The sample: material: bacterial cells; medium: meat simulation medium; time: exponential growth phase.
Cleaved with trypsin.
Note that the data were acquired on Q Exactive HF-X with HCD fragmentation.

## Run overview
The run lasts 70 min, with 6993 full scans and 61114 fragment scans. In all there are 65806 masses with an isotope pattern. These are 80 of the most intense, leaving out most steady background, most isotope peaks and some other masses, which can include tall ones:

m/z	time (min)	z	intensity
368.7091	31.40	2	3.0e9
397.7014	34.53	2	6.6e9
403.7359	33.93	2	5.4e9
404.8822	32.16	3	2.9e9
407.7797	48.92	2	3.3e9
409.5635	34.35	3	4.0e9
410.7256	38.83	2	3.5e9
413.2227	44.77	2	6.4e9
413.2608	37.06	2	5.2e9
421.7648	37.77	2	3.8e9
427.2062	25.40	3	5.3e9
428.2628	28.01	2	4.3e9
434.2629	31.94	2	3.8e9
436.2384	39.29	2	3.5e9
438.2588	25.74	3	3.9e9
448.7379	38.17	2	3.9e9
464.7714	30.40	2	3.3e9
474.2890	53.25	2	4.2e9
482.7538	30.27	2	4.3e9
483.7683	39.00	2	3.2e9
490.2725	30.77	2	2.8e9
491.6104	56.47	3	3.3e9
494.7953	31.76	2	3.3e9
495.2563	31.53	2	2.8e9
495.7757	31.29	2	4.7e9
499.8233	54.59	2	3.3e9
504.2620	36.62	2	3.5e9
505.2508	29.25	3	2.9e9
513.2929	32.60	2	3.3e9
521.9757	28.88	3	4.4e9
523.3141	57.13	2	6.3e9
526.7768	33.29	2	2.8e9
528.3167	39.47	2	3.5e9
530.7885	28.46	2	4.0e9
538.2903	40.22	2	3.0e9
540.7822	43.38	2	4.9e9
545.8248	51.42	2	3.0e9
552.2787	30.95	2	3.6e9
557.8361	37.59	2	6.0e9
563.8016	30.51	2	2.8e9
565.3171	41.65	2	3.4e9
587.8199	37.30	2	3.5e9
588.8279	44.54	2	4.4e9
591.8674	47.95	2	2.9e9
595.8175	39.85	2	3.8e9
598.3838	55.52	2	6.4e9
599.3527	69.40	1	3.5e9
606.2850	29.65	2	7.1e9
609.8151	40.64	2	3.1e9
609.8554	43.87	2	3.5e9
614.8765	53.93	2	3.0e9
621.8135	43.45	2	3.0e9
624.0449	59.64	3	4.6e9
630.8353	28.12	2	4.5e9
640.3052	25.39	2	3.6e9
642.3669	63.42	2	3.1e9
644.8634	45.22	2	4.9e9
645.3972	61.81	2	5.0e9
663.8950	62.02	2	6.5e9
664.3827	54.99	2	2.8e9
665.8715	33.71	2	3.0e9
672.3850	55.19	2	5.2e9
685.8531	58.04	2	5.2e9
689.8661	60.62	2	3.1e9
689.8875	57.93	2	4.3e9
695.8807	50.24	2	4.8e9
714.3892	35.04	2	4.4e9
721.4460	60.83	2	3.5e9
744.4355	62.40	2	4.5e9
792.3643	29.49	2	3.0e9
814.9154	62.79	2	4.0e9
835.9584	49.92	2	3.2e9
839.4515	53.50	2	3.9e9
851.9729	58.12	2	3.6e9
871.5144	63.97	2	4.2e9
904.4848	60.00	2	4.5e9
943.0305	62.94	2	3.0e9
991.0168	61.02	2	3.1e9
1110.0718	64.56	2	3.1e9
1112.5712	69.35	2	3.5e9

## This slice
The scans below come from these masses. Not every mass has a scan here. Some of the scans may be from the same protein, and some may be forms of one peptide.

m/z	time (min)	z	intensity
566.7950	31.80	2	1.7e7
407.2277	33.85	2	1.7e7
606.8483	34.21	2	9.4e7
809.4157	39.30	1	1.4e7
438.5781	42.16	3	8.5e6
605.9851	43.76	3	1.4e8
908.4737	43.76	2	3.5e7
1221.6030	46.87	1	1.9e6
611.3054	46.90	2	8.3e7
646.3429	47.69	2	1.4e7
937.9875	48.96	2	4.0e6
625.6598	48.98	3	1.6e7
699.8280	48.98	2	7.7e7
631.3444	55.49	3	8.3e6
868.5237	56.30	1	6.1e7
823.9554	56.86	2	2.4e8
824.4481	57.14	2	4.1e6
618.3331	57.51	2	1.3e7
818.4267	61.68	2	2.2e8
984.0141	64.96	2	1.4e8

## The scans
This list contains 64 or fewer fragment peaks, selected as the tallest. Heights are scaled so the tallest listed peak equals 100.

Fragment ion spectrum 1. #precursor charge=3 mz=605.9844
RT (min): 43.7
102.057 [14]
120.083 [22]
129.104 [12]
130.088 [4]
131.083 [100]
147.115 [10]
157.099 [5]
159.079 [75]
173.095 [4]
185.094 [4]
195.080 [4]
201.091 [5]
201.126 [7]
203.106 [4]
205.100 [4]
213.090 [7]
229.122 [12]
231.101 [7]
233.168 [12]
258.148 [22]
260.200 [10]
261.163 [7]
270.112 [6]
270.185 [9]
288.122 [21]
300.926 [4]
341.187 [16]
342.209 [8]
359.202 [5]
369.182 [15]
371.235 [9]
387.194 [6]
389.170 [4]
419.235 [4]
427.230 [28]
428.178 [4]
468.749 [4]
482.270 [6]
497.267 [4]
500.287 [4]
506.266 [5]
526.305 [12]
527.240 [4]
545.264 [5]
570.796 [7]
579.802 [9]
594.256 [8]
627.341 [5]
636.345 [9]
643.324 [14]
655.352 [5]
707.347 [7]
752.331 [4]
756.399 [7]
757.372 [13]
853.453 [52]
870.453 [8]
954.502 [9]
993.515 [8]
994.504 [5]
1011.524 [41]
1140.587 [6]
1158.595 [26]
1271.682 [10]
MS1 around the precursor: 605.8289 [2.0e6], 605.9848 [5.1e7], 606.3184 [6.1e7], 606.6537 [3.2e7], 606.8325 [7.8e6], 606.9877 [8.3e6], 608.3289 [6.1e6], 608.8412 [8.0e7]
Ranked matches:
1) SAETGVLFGTPTEHEIK [99%]
From: Glutamate-1-semialdehyde 2,1-aminomutase (hemL, A0A7Z8G5I0)
Labelled peaks: 102.057 imm(E) | 120.083 imm(F) | 129.104 y1-H2O | 130.088 y1-NH3 | 131.083 a2 | 147.115 y1 | 157.099 internal-GV | 159.079 b2 | 173.095 internal-AE-CO | 201.091 internal-AE | 203.106 internal-ET-CO | 205.100 internal-FG | 213.090 internal-ET-H2O | 231.101 internal-ET | 233.168 internal-LF-CO | 258.148 internal-TGV | 260.200 y2 | 261.163 internal-LF | 270.112 b3-H2O | 270.185 internal-GVL | 288.122 b3 | 371.235 y3-H2O | 387.194 internal-ETGV | 389.170 b4 | 419.235 internal-LFGT | 427.230 y7 2+ | 468.749 y8-H2O 2+ | 506.266 y9 2+ | 526.305 y4 | 545.264 b6 | 570.796 y10-H2O 2+ | 579.802 y10 2+ | 594.256 internal-PTEHE | 627.341 y11-H2O 2+ | 636.345 y11 2+ | 655.352 y5 | 707.347 internal-PTEHEI | 756.399 y6 | 853.453 y7 | 954.502 y8 | 993.515 y9-H2O | 994.504 y9-NH3 | 1011.524 y9 | 1140.587 y10-H2O | 1158.595 y10 | 1271.682 y11

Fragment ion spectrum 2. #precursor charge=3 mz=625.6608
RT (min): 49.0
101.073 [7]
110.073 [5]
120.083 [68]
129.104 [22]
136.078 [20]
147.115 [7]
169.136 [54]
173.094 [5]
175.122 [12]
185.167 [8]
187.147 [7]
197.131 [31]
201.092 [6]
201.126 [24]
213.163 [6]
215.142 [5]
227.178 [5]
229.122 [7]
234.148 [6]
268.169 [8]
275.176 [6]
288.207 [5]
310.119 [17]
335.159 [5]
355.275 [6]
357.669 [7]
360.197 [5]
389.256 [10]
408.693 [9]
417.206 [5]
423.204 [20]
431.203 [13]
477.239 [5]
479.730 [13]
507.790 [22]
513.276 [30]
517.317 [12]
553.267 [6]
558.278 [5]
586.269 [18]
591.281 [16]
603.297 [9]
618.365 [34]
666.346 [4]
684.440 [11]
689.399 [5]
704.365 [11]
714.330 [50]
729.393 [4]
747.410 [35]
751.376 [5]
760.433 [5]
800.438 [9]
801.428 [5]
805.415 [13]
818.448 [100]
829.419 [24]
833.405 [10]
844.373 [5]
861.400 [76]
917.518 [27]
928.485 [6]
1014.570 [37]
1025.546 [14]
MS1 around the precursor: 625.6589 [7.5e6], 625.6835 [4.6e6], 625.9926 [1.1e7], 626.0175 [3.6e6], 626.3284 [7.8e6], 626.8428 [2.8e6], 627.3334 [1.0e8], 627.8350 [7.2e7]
Ranked matches:
1) DGHLYQFPVAETQTLR [99%]
From: Sucrose-6-phosphate hydrolase (CKN69_04530, A0A5F0MG11)
Labelled peaks: 101.073 imm(Q) | 110.073 imm(H) | 120.083 imm(F) | 136.078 imm(Y) | 169.136 internal-PV-CO | 175.122 y1 | 187.147 internal-TL-CO | 197.131 internal-PV | 215.142 internal-TL | 268.169 internal-PVA | 288.207 y2 | 310.119 b3 | 357.669 b6 2+ | 389.256 y3 | 423.204 b4 | 431.203 b7 2+ | 479.730 b8 2+ | 507.790 y9 2+ | 517.317 y4 | 558.278 a5 | 586.269 b5 | 618.365 y5 | 714.330 b6 | 729.393 y6-H2O | 747.410 y6 | 800.438 y7-H2O | 801.428 y7-NH3 | 818.448 y7 | 833.405 a7 | 844.373 b7-NH3 | 861.400 b7 | 917.518 y8 | 1014.570 y9

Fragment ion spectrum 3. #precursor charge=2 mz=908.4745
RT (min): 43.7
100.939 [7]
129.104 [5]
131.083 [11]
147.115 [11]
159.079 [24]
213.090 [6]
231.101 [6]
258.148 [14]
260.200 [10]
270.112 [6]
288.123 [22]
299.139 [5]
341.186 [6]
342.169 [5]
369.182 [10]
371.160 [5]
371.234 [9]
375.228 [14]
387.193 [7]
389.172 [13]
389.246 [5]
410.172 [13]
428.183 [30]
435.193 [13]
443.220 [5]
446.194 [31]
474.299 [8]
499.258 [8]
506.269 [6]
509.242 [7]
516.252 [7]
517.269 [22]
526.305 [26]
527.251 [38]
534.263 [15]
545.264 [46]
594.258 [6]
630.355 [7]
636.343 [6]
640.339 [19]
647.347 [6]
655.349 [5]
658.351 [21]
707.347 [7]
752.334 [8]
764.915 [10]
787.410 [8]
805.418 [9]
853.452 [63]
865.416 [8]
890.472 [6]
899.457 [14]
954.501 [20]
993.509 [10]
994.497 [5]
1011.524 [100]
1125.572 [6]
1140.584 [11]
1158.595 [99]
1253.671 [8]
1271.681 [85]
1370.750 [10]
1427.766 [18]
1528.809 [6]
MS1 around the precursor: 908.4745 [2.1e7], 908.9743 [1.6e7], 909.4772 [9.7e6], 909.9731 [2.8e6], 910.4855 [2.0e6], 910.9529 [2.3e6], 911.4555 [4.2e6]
Same neutral mass as scan 1, in a different charge state and at about the same time. Recurring here: scan 1's y5, y7, y8, y9, y9 2+, y10, y11 and y11 2+.
Ranked matches:
1) SAETGVLFGTPTEHEIK [99%]
From: Glutamate-1-semialdehyde 2,1-aminomutase (hemL, A0A7Z8G5I0)
Labelled peaks: 129.104 y1-H2O | 131.083 a2 | 147.115 y1 | 159.079 b2 | 213.090 internal-ET-H2O | 231.101 internal-ET | 258.148 internal-TGV | 260.200 y2 | 270.112 b3-H2O | 288.123 b3 | 371.160 b4-H2O | 371.234 y3-H2O | 387.193 internal-ETGV | 389.172 b4 | 389.246 y3 | 428.183 b5-H2O | 446.194 b5 | 506.269 y9 2+ | 509.242 internal-EHEI | 517.269 a6 | 526.305 y4 | 527.251 b6-H2O | 545.264 b6 | 594.258 internal-PTEHE | 630.355 a7 | 636.343 y11 2+ | 640.339 b7-H2O | 655.349 y5 | 658.351 b7 | 707.347 internal-PTEHEI | 764.915 y14 2+ | 787.410 b8-H2O | 805.418 b8 | 853.452 y7 | 954.501 y8 | 993.509 y9-H2O | 994.497 y9-NH3 | 1011.524 y9 | 1140.584 y10-H2O | 1158.595 y10 | 1253.671 y11-H2O | 1271.681 y11 | 1370.750 y12 | 1427.766 y13 | 1528.809 y14

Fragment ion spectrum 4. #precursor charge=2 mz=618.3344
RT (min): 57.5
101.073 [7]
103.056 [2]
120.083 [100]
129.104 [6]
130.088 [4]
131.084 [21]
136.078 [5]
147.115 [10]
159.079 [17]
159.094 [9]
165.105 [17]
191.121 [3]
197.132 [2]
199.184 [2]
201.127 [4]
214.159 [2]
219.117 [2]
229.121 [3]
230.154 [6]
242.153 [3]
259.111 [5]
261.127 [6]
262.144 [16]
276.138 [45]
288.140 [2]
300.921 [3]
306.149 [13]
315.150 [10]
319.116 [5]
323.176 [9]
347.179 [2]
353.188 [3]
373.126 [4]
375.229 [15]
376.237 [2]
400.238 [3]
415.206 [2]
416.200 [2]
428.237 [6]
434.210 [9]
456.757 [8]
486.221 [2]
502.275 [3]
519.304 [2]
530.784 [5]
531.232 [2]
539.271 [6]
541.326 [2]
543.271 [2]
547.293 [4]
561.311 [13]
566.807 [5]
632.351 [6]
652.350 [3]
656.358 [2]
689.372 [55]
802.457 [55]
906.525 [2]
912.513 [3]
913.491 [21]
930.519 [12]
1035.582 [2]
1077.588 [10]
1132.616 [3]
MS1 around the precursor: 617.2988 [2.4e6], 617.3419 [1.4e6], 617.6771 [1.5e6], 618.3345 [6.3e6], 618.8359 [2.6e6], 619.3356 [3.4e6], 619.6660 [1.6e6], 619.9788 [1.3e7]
Ranked matches:
1) SAFQLGAWLDK [99%]
From: Sucrose-6-phosphate hydrolase (CKN69_04530, A0A5F0MG11)
Labelled peaks: 101.073 imm(Q) | 120.083 imm(F) | 129.104 y1-H2O | 130.088 y1-NH3 | 131.084 a2 | 147.115 y1 | 159.079 b2 | 159.094 imm(W) | 191.121 internal-AF-CO | 201.127 internal-LD-CO | 214.159 internal-QL-CO | 219.117 internal-AF | 229.121 internal-LD | 242.153 internal-QL | 262.144 y2 | 276.138 internal-FQ | 288.140 b3-H2O | 306.149 b3 | 315.150 internal-GAW | 347.179 internal-AFQ | 375.229 y3 | 415.206 internal-WLD | 416.200 b4-H2O | 428.237 internal-LGAW | 434.210 b4 | 456.757 y8-H2O 2+ | 530.784 y9-NH3 2+ | 547.293 b5 | 561.311 y4 | 632.351 y5 | 689.372 y6 | 802.457 y7 | 912.513 y8-H2O | 913.491 y8-NH3 | 930.519 y8 | 1077.588 y9

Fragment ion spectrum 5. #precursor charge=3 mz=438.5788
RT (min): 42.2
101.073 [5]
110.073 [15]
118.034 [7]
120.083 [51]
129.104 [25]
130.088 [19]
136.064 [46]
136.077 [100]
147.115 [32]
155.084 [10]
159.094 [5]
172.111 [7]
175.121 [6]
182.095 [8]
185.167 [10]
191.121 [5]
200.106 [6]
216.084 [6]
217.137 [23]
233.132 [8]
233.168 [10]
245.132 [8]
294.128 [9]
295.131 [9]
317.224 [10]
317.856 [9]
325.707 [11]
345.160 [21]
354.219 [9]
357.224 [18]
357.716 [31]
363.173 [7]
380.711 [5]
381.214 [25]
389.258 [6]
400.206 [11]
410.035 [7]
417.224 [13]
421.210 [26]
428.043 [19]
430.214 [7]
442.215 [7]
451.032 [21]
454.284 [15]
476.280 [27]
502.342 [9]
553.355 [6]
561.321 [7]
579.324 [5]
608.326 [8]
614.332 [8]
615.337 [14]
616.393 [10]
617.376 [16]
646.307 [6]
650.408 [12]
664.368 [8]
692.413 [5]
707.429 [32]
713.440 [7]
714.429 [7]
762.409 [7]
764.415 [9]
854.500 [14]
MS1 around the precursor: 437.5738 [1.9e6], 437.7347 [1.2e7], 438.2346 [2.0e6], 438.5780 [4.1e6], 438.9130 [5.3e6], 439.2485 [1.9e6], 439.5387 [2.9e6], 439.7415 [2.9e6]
Ranked matches:
1) QAYPFGPVHGLK [99%]
From: Sucrose-6-phosphate hydrolase (CKN69_04530, A0A5F0MG11)
Labelled peaks: 101.073 a1 | 110.073 imm(H) | 120.083 imm(F) | 129.104 y1-H2O | 130.088 y1-NH3 | 136.077 imm(Y) | 147.115 y1 | 155.084 internal-GP | 172.111 a2 | 182.095 b2-H2O | 200.106 b2 | 217.137 internal-PF-CO | 245.132 internal-PF | 317.224 y3 | 317.856 y9 3+ | 325.707 y6 2+ | 345.160 b3-H2O | 354.219 y7 2+ | 363.173 b3 | 442.215 b4-H2O | 454.284 y4 | 476.280 y9 2+ | 553.355 y5 | 646.307 b6-H2O | 650.408 y6 | 707.429 y7 | 854.500 y8

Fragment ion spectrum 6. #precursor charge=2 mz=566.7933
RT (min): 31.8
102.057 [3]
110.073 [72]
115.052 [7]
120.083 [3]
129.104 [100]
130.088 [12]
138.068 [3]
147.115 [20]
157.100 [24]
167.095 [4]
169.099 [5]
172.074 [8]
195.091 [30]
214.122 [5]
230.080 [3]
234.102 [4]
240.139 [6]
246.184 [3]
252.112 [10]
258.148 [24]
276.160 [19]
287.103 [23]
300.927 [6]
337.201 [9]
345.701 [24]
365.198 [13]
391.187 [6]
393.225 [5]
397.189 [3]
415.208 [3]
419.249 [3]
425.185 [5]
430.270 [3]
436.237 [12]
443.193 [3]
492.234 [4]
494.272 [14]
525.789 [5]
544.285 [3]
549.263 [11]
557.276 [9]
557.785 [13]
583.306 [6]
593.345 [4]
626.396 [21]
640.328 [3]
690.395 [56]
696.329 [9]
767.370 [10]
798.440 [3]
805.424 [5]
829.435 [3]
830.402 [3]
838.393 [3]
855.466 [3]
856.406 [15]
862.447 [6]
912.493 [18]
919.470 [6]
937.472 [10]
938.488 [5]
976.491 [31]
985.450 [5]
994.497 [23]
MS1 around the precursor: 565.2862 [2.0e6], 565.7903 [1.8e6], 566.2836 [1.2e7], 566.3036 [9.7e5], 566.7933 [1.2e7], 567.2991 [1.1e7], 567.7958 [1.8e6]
Ranked matches:
1) GVGGGDPVTM[Oxidation]VK [99%]
From: Glutamate-1-semialdehyde 2,1-aminomutase (hemL, A0A7Z8G5I0)
Labelled peaks: 115.052 internal-GG | 129.104 a2 | 130.088 y1-NH3 | 147.115 y1 | 157.100 b2 | 172.074 internal-GGG | 214.122 b3 | 230.080 internal-GGD | 246.184 y2 | 287.103 internal-GGGD | 345.701 y6 2+ | 393.225 y3 | 425.185 b6-H2O | 430.270 y4-CH4SO | 443.193 b6 | 494.272 y4 | 544.285 internal-PVTM[Oxidation]V | 557.785 precursor-H2O 2+ | 593.345 y5 | 626.396 y6-CH4SO | 690.395 y6 | 805.424 y7 | 855.466 y9-CH4SO | 862.447 y8 | 912.493 y10-CH4SO | 919.470 y9 | 976.491 y10
Probable co-eluting peptide: HGGIAFGTDEK/2 at m/z 566.28, with 195.091 b2 | 252.112 b3 | 276.160 y2 | 365.198 b4 | 391.187 y3 | 436.237 b5 | 492.234 y4 | 549.263 y5 | 583.306 b6 | 640.328 b7 | 696.329 y6 | 767.370 y7 | 856.406 b9 | 937.472 y9 | 985.450 b10 | 994.497 y10

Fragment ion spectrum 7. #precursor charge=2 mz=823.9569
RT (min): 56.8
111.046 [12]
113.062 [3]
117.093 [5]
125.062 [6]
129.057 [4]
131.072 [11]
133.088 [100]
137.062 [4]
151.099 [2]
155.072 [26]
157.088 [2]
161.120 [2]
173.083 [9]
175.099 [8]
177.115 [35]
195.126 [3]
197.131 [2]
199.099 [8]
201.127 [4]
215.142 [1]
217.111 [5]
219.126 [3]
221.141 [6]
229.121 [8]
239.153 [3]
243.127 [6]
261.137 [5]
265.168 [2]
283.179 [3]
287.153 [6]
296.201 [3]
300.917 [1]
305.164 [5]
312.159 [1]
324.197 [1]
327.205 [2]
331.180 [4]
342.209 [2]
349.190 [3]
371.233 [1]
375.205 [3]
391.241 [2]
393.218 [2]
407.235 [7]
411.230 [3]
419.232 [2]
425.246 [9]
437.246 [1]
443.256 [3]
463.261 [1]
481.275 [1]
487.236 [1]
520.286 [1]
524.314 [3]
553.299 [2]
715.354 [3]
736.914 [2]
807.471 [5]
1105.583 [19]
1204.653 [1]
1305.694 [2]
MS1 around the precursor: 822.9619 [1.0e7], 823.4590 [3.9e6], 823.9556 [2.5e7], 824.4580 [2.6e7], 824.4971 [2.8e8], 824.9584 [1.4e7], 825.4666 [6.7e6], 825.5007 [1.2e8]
Ranked matches:
1) EVITVPFNQVEPFK [90%]
From: Glutamate-1-semialdehyde 2,1-aminomutase (hemL, A0A7Z8G5I0)
Labelled peaks: 201.127 a2 | 229.121 b2 | 324.197 b3-H2O | 342.209 b3 | 391.241 y3 | 425.246 b4-H2O | 443.256 b4 | 520.286 y4 | 524.314 b5-H2O | 553.299 y9 2+ | 1105.583 y9 | 1204.653 y10 | 1305.694 y11

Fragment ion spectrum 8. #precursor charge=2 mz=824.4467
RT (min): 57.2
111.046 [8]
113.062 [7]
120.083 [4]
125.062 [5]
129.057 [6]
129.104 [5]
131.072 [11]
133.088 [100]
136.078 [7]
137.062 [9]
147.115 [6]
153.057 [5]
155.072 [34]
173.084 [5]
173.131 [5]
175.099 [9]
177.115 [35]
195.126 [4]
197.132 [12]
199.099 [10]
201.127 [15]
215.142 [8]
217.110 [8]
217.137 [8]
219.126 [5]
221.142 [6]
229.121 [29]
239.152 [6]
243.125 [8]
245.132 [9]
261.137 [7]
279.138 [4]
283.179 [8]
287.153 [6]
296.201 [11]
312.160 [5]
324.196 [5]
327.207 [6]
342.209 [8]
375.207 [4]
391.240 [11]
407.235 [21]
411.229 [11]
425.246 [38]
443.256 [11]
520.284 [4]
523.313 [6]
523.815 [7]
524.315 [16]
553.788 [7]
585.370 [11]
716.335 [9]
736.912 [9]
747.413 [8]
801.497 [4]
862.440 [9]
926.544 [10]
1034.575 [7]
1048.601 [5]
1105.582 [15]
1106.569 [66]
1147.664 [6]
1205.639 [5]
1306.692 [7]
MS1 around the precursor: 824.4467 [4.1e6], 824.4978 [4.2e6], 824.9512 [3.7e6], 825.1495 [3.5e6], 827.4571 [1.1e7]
Compared with scan 7, the neutral mass is about 0.98 Da heavier. The peaks in common include scan 7's b2, b3, b4, y3 and y4. Moved by the same mass, divided by the ion's charge: that scan's y9 to 1106.569, y9 2+ to 553.788, y10 to 1205.639, y11 to 1306.692.
Ranked matches:
1) EVITVPFN[Deamidated]QVEPFK [98%]
From: Glutamate-1-semialdehyde 2,1-aminomutase (hemL, A0A7Z8G5I0)
Labelled peaks: 120.083 imm(F) | 129.104 y1-H2O | 147.115 y1 | 201.127 a2 | 229.121 b2 | 324.196 b3-H2O | 342.209 b3 | 391.240 y3 | 425.246 b4-H2O | 443.256 b4 | 520.284 y4 | 524.315 b5-H2O | 553.788 y9 2+ | 716.335 internal-PFN[Deamidated]QVE | 747.413 y6 | 862.440 y7 | 1106.569 y9 | 1205.639 y10 | 1306.692 y11

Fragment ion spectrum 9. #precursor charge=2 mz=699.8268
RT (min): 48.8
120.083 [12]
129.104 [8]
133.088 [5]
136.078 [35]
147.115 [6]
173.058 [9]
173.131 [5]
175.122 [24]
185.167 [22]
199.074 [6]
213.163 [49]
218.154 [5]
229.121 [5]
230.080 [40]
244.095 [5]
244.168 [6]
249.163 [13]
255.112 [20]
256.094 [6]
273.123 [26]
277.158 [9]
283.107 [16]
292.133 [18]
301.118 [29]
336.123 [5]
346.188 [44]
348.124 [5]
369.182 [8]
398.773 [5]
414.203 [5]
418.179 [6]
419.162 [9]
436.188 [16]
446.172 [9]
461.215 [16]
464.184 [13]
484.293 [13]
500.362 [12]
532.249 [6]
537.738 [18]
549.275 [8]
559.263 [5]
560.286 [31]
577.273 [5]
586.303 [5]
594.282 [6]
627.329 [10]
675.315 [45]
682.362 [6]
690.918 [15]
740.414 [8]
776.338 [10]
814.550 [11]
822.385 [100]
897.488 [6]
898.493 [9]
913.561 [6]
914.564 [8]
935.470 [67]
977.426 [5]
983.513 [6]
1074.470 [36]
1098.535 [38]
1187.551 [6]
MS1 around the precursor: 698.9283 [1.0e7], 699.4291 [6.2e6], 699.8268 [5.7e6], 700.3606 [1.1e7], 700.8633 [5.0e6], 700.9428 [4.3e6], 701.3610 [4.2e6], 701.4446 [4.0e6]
Ranked matches:
1) GDGAYLFDVDGNR [99%]
From: Glutamate-1-semialdehyde 2,1-aminomutase (hemL, A0A7Z8G5I0)
Labelled peaks: 120.083 imm(F) | 136.078 imm(Y) | 173.058 b2 | 175.122 y1 | 230.080 b3 | 244.095 internal-DGA | 249.163 internal-YL-CO | 273.123 a4 | 277.158 internal-YL | 283.107 b4-H2O | 292.133 internal-GAY | 301.118 b4 | 346.188 y3 | 436.188 a5 | 446.172 b5-H2O | 461.215 y4 | 464.184 b5 | 549.275 a6 | 559.263 b6-H2O | 560.286 y5 | 577.273 b6 | 675.315 y6 | 822.385 y7 | 935.470 y8 | 1098.535 y9

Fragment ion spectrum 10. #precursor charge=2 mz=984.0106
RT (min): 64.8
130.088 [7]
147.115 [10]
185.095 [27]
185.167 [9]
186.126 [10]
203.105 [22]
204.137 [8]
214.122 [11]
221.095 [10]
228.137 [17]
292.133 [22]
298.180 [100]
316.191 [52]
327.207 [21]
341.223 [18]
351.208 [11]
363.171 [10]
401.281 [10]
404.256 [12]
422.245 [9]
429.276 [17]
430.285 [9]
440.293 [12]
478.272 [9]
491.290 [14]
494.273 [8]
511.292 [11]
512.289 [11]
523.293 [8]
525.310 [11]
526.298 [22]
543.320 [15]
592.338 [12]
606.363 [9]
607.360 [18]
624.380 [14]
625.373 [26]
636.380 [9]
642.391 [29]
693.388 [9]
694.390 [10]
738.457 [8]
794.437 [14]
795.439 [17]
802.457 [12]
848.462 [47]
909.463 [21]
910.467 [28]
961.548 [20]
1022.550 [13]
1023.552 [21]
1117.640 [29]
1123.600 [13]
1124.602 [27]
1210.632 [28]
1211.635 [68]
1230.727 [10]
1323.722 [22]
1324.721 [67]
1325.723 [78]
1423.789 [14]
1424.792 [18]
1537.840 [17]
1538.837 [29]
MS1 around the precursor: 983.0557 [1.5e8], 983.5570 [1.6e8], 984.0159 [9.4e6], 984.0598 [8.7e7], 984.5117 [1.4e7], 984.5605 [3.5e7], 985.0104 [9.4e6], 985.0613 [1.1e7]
Ranked matches:
1) YGAAQDMLGVIPDLTAFGK [99%]
From: Glutamate-1-semialdehyde 2,1-aminomutase (hemL, A0A7Z8G5I0)
Labelled peaks: 130.088 y1-NH3 | 147.115 y1 | 186.126 y2-H2O | 204.137 y2 | 221.095 b2 | 292.133 b3 | 351.208 y3 | 363.171 b4 | 422.245 y4 | 523.293 y5 | 636.380 y6 | 848.462 y8 | 961.548 y9 | 1117.640 y11 | 1230.727 y12
Probable co-eluting peptide: TTLLNVLSTLDTTTSGSIK/2 at m/z 983.05, with 203.105 b2 | 316.191 b3 | 404.256 y4 | 429.276 b4 | 491.290 y5 | 543.320 b5 | 592.338 y6 | 642.391 b6 | 693.388 y7 | 794.437 y8 | 909.463 y9 | 1022.550 y10 | 1123.600 y11 | 1210.632 y12 | 1323.722 y13

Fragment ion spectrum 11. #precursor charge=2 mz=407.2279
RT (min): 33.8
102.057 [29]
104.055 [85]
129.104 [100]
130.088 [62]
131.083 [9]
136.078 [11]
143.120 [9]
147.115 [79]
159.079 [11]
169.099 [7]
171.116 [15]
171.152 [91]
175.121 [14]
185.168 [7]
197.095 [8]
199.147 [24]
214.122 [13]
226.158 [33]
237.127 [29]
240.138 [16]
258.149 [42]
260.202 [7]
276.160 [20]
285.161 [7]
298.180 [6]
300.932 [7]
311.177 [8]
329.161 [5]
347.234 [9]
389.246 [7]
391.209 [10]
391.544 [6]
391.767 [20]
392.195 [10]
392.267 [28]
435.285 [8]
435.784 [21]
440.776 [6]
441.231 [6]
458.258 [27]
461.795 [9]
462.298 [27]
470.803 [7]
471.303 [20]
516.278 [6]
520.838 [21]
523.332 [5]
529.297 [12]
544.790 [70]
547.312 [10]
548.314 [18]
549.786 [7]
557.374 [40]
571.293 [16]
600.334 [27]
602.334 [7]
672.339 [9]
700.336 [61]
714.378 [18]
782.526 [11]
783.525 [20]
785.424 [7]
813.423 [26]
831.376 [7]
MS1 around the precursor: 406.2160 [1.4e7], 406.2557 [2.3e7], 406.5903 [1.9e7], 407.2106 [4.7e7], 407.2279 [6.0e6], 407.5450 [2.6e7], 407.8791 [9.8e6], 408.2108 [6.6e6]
Ranked matches:
1) VNAAPWR [90%]
From: Sucrose-6-phosphate hydrolase (CKN69_04530, A0A5F0MG11)
Labelled peaks: 175.121 y1 | 197.095 b2-NH3 | 214.122 b2 | 285.161 b3 | 441.231 y3-NH3 | 458.258 y3 | 529.297 y4 | 600.334 y5 | 714.378 y6

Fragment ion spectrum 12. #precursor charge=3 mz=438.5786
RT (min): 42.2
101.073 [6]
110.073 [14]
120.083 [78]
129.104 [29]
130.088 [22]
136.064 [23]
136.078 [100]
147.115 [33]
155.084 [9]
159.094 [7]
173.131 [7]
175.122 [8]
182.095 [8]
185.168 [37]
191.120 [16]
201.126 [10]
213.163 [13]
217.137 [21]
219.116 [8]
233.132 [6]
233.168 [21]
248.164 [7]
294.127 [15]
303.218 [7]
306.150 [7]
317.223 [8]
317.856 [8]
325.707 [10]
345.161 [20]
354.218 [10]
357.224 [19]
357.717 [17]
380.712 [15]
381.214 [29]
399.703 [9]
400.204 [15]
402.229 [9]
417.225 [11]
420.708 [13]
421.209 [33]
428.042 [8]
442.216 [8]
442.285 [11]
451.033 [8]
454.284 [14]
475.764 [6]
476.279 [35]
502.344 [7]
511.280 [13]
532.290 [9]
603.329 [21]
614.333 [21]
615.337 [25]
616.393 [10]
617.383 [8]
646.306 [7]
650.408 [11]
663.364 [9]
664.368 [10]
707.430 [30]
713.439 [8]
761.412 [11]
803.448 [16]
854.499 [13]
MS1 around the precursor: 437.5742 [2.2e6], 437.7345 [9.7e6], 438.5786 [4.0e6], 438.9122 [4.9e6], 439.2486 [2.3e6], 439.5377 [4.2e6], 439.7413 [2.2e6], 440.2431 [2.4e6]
The same precursor as scan 5 and at about the same time. Shared peaks include scan 5's y4, y6, y6 2+, y7, y7 2+, y8, y9 2+ and y9 3+.
Ranked matches:
1) QAYPFGPVHGLK [99%]
From: Sucrose-6-phosphate hydrolase (CKN69_04530, A0A5F0MG11)
Labelled peaks: 101.073 a1 | 110.073 imm(H) | 120.083 imm(F) | 129.104 y1-H2O | 130.088 y1-NH3 | 136.078 imm(Y) | 147.115 y1 | 155.084 internal-GP | 182.095 b2-H2O | 317.223 y3 | 317.856 y9 3+ | 325.707 y6 2+ | 345.161 b3-H2O | 354.218 y7 2+ | 442.216 b4-H2O | 454.284 y4 | 476.279 y9 2+ | 646.306 b6-H2O | 650.408 y6 | 707.430 y7 | 854.499 y8

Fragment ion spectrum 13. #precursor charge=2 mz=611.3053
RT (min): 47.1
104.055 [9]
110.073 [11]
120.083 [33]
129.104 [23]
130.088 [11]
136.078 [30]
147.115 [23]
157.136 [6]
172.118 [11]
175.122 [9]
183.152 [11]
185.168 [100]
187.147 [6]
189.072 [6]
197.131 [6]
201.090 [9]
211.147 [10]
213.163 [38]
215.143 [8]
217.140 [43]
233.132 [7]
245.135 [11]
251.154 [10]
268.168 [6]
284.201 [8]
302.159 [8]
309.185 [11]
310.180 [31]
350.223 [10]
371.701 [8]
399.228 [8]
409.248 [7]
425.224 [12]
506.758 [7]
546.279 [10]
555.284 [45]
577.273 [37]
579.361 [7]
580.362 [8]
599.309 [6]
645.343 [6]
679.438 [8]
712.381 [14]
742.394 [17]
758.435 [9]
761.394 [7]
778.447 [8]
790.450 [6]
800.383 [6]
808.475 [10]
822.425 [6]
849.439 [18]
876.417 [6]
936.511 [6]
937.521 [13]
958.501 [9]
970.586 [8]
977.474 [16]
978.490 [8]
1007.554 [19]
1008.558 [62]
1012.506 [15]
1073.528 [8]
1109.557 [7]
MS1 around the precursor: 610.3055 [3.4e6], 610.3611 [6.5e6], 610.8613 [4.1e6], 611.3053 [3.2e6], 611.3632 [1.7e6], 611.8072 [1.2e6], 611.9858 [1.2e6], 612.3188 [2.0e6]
Ranked matches:
1) MLTDAIPSMDK [99%]
From: Glutamate-1-semialdehyde 2,1-aminomutase (hemL, A0A7Z8G5I0)
Labelled peaks: 104.055 imm(M) | 129.104 y1-H2O | 130.088 y1-NH3 | 147.115 y1 | 217.140 a2 | 245.135 b2 | 577.273 y5 | 645.343 b6 | 742.394 b7 | 761.394 y7 | 977.474 y9 | 1073.528 y10-NH3
Probable co-eluting peptide: VIAEEVGLVYK/2 at m/z 610.36, with 213.163 b2 | 284.201 b3 | 310.180 y2 | 409.248 y3 | 579.361 y5 | 936.511 y8 | 1007.554 y9

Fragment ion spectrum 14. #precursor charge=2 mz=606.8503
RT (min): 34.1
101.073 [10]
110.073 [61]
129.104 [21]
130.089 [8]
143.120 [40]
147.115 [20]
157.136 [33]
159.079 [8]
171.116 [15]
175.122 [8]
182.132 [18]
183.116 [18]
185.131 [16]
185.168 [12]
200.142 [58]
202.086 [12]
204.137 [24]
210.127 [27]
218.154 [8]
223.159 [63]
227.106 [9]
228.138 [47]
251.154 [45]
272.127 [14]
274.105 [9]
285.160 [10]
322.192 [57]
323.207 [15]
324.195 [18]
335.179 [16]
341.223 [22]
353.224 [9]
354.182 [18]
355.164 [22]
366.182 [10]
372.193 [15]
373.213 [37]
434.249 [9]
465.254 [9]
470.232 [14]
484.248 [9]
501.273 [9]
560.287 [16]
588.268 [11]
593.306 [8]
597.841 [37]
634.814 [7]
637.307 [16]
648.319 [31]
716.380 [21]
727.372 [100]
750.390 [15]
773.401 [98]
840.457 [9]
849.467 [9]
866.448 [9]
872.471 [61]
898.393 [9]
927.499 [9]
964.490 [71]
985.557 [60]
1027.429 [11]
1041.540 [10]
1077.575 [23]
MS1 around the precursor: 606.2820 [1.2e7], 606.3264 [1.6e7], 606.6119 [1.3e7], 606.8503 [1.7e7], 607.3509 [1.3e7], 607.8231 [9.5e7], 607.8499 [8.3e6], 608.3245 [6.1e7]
Ranked matches:
1) QVIVGGVNSPSR [99%]
From: Glutamate-1-semialdehyde 2,1-aminomutase (hemL, A0A7Z8G5I0)
Labelled peaks: 101.073 a1 | 175.122 y1 | 200.142 a2 | 210.127 b2-H2O | 228.138 b2 | 272.127 internal-SPS | 324.195 b3-NH3 | 341.223 b3 | 560.287 y5 | 597.841 precursor-H2O 2+ | 716.380 y7 | 773.401 y8 | 872.471 y9 | 985.557 y10
Probable co-eluting peptide: HIDVISSGGMAK/2 at m/z 607.82, with 147.115 y1 | 218.154 y2 | 251.154 b2 | 366.182 b3 | 465.254 b4 | 637.307 y7 | 750.390 y8 | 849.467 y9 | 866.448 b9 | 964.490 y10 | 1077.575 y11

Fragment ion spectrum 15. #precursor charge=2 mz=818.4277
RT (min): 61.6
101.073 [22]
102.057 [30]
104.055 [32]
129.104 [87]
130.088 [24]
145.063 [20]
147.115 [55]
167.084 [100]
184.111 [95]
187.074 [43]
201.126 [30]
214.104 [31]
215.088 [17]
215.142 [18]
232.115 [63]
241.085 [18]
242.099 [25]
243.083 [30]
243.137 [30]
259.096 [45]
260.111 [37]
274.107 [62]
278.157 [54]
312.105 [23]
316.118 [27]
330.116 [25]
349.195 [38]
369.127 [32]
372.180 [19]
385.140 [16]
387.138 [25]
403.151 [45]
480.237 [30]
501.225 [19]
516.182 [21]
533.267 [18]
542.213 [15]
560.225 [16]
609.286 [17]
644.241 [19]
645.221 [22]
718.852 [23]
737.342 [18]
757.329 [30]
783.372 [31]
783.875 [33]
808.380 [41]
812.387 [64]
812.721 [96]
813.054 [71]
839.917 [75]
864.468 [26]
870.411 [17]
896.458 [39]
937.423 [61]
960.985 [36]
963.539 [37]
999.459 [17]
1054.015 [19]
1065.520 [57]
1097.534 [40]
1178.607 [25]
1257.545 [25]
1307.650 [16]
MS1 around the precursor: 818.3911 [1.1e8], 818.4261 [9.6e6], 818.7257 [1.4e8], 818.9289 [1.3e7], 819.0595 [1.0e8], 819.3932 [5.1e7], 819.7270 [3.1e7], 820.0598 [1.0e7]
Ranked matches:
1) DIDDTIVAINNAFSK [90%]
From: Glutamate-1-semialdehyde 2,1-aminomutase (hemL, A0A7Z8G5I0)
Labelled peaks: 130.088 y1-NH3 | 147.115 y1 | 201.126 a2 | 542.213 b5-H2O | 560.225 b5 | 864.468 y8 | 963.539 y9

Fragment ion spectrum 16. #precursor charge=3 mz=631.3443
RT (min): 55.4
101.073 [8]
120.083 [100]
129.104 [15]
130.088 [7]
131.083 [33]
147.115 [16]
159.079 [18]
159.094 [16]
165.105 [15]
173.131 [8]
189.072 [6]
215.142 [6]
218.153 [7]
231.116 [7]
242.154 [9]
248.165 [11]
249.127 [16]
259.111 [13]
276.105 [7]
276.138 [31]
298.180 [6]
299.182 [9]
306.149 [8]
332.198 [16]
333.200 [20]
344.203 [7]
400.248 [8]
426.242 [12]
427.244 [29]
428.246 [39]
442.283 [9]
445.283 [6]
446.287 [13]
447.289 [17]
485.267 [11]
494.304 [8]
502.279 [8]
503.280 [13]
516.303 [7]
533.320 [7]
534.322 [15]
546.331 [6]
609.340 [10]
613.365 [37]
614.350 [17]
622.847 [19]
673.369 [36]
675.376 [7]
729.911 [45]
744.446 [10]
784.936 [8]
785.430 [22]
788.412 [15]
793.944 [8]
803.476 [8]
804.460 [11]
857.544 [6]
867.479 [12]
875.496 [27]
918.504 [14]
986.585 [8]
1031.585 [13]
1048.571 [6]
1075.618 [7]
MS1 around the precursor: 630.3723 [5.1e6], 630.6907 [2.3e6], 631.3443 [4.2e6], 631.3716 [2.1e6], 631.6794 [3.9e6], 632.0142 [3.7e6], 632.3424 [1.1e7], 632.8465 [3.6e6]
Compared with scan 4, this peptide measures about 656.36 Da heavier. The peaks in common include that scan's b2, b3 and y1. Moved by the same mass: that scan's y2 to 918.504 (y8 here), y3 to 1031.585 (y9 here).
Ranked matches:
1) SAFQLGAWLDKEGQLTK [99%]
From: Sucrose-6-phosphate hydrolase (CKN69_04530, A0A5F0MG11)
Labelled peaks: 101.073 imm(Q) | 120.083 imm(F) | 129.104 y1-H2O | 130.088 y1-NH3 | 131.083 a2 | 147.115 y1 | 159.079 b2 | 159.094 imm(W) | 215.142 internal-LT | 242.154 internal-QL | 248.165 y2 | 276.138 internal-FQ | 306.149 b3 | 516.303 y9 2+ | 546.331 y5 | 609.340 y10 2+ | 673.369 y12 2+ | 675.376 y6 | 729.911 y13 2+ | 784.936 y14-H2O 2+ | 785.430 y14-NH3 2+ | 793.944 y14 2+ | 803.476 y7 | 867.479 y15 2+ | 918.504 y8 | 1031.585 y9

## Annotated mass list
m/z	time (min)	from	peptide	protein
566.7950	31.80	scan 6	GVGGGDPVTM[Oxidation]VK	hemL
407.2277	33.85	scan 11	VNAAPWR	Sucrose-6-phosphate hydrolase (A0A5F0MG11)
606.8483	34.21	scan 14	QVIVGGVNSPSR	hemL
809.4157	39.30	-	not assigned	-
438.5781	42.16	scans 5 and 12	QAYPFGPVHGLK	Sucrose-6-phosphate hydrolase (A0A5F0MG11)
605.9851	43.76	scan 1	SAETGVLFGTPTEHEIK	hemL
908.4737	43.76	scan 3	SAETGVLFGTPTEHEIK	hemL
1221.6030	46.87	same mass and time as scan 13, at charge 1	MLTDAIPSMDK	hemL
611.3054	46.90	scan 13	MLTDAIPSMDK	hemL
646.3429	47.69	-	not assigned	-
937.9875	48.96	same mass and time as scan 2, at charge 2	DGHLYQFPVAETQTLR	Sucrose-6-phosphate hydrolase (A0A5F0MG11)
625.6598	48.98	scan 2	DGHLYQFPVAETQTLR	Sucrose-6-phosphate hydrolase (A0A5F0MG11)
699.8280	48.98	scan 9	GDGAYLFDVDGNR	hemL
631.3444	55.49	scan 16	SAFQLGAWLDKEGQLTK	Sucrose-6-phosphate hydrolase (A0A5F0MG11)
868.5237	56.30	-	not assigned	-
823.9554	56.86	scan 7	EVITVPFNQVEPFK	hemL
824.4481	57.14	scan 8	EVITVPFN[Deamidated]QVEPFK	hemL
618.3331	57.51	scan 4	SAFQLGAWLDK	Sucrose-6-phosphate hydrolase (A0A5F0MG11)
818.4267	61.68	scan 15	DIDDTIVAINNAFSK	hemL
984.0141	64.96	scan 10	YGAAQDMLGVIPDLTAFGK	hemL

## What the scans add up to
- Scans 1, 3, 6, 7, 8, 9, 10, 13, 14 and 15: 8 peptides of Glutamate-1-semialdehyde 2,1-aminomutase (hemL, A0A7Z8G5I0). These scans cover residues 16-27, 31-55, 82-98, 102-112, 179-192, 251-269 and 414-428 of its 430 residues.
- Scans 2, 4, 5, 11, 12 and 16: 5 peptides of Sucrose-6-phosphate hydrolase (CKN69_04530, A0A5F0MG11). These scans cover residues 28-34, 64-75, 134-150 and 333-348 of its 494 residues.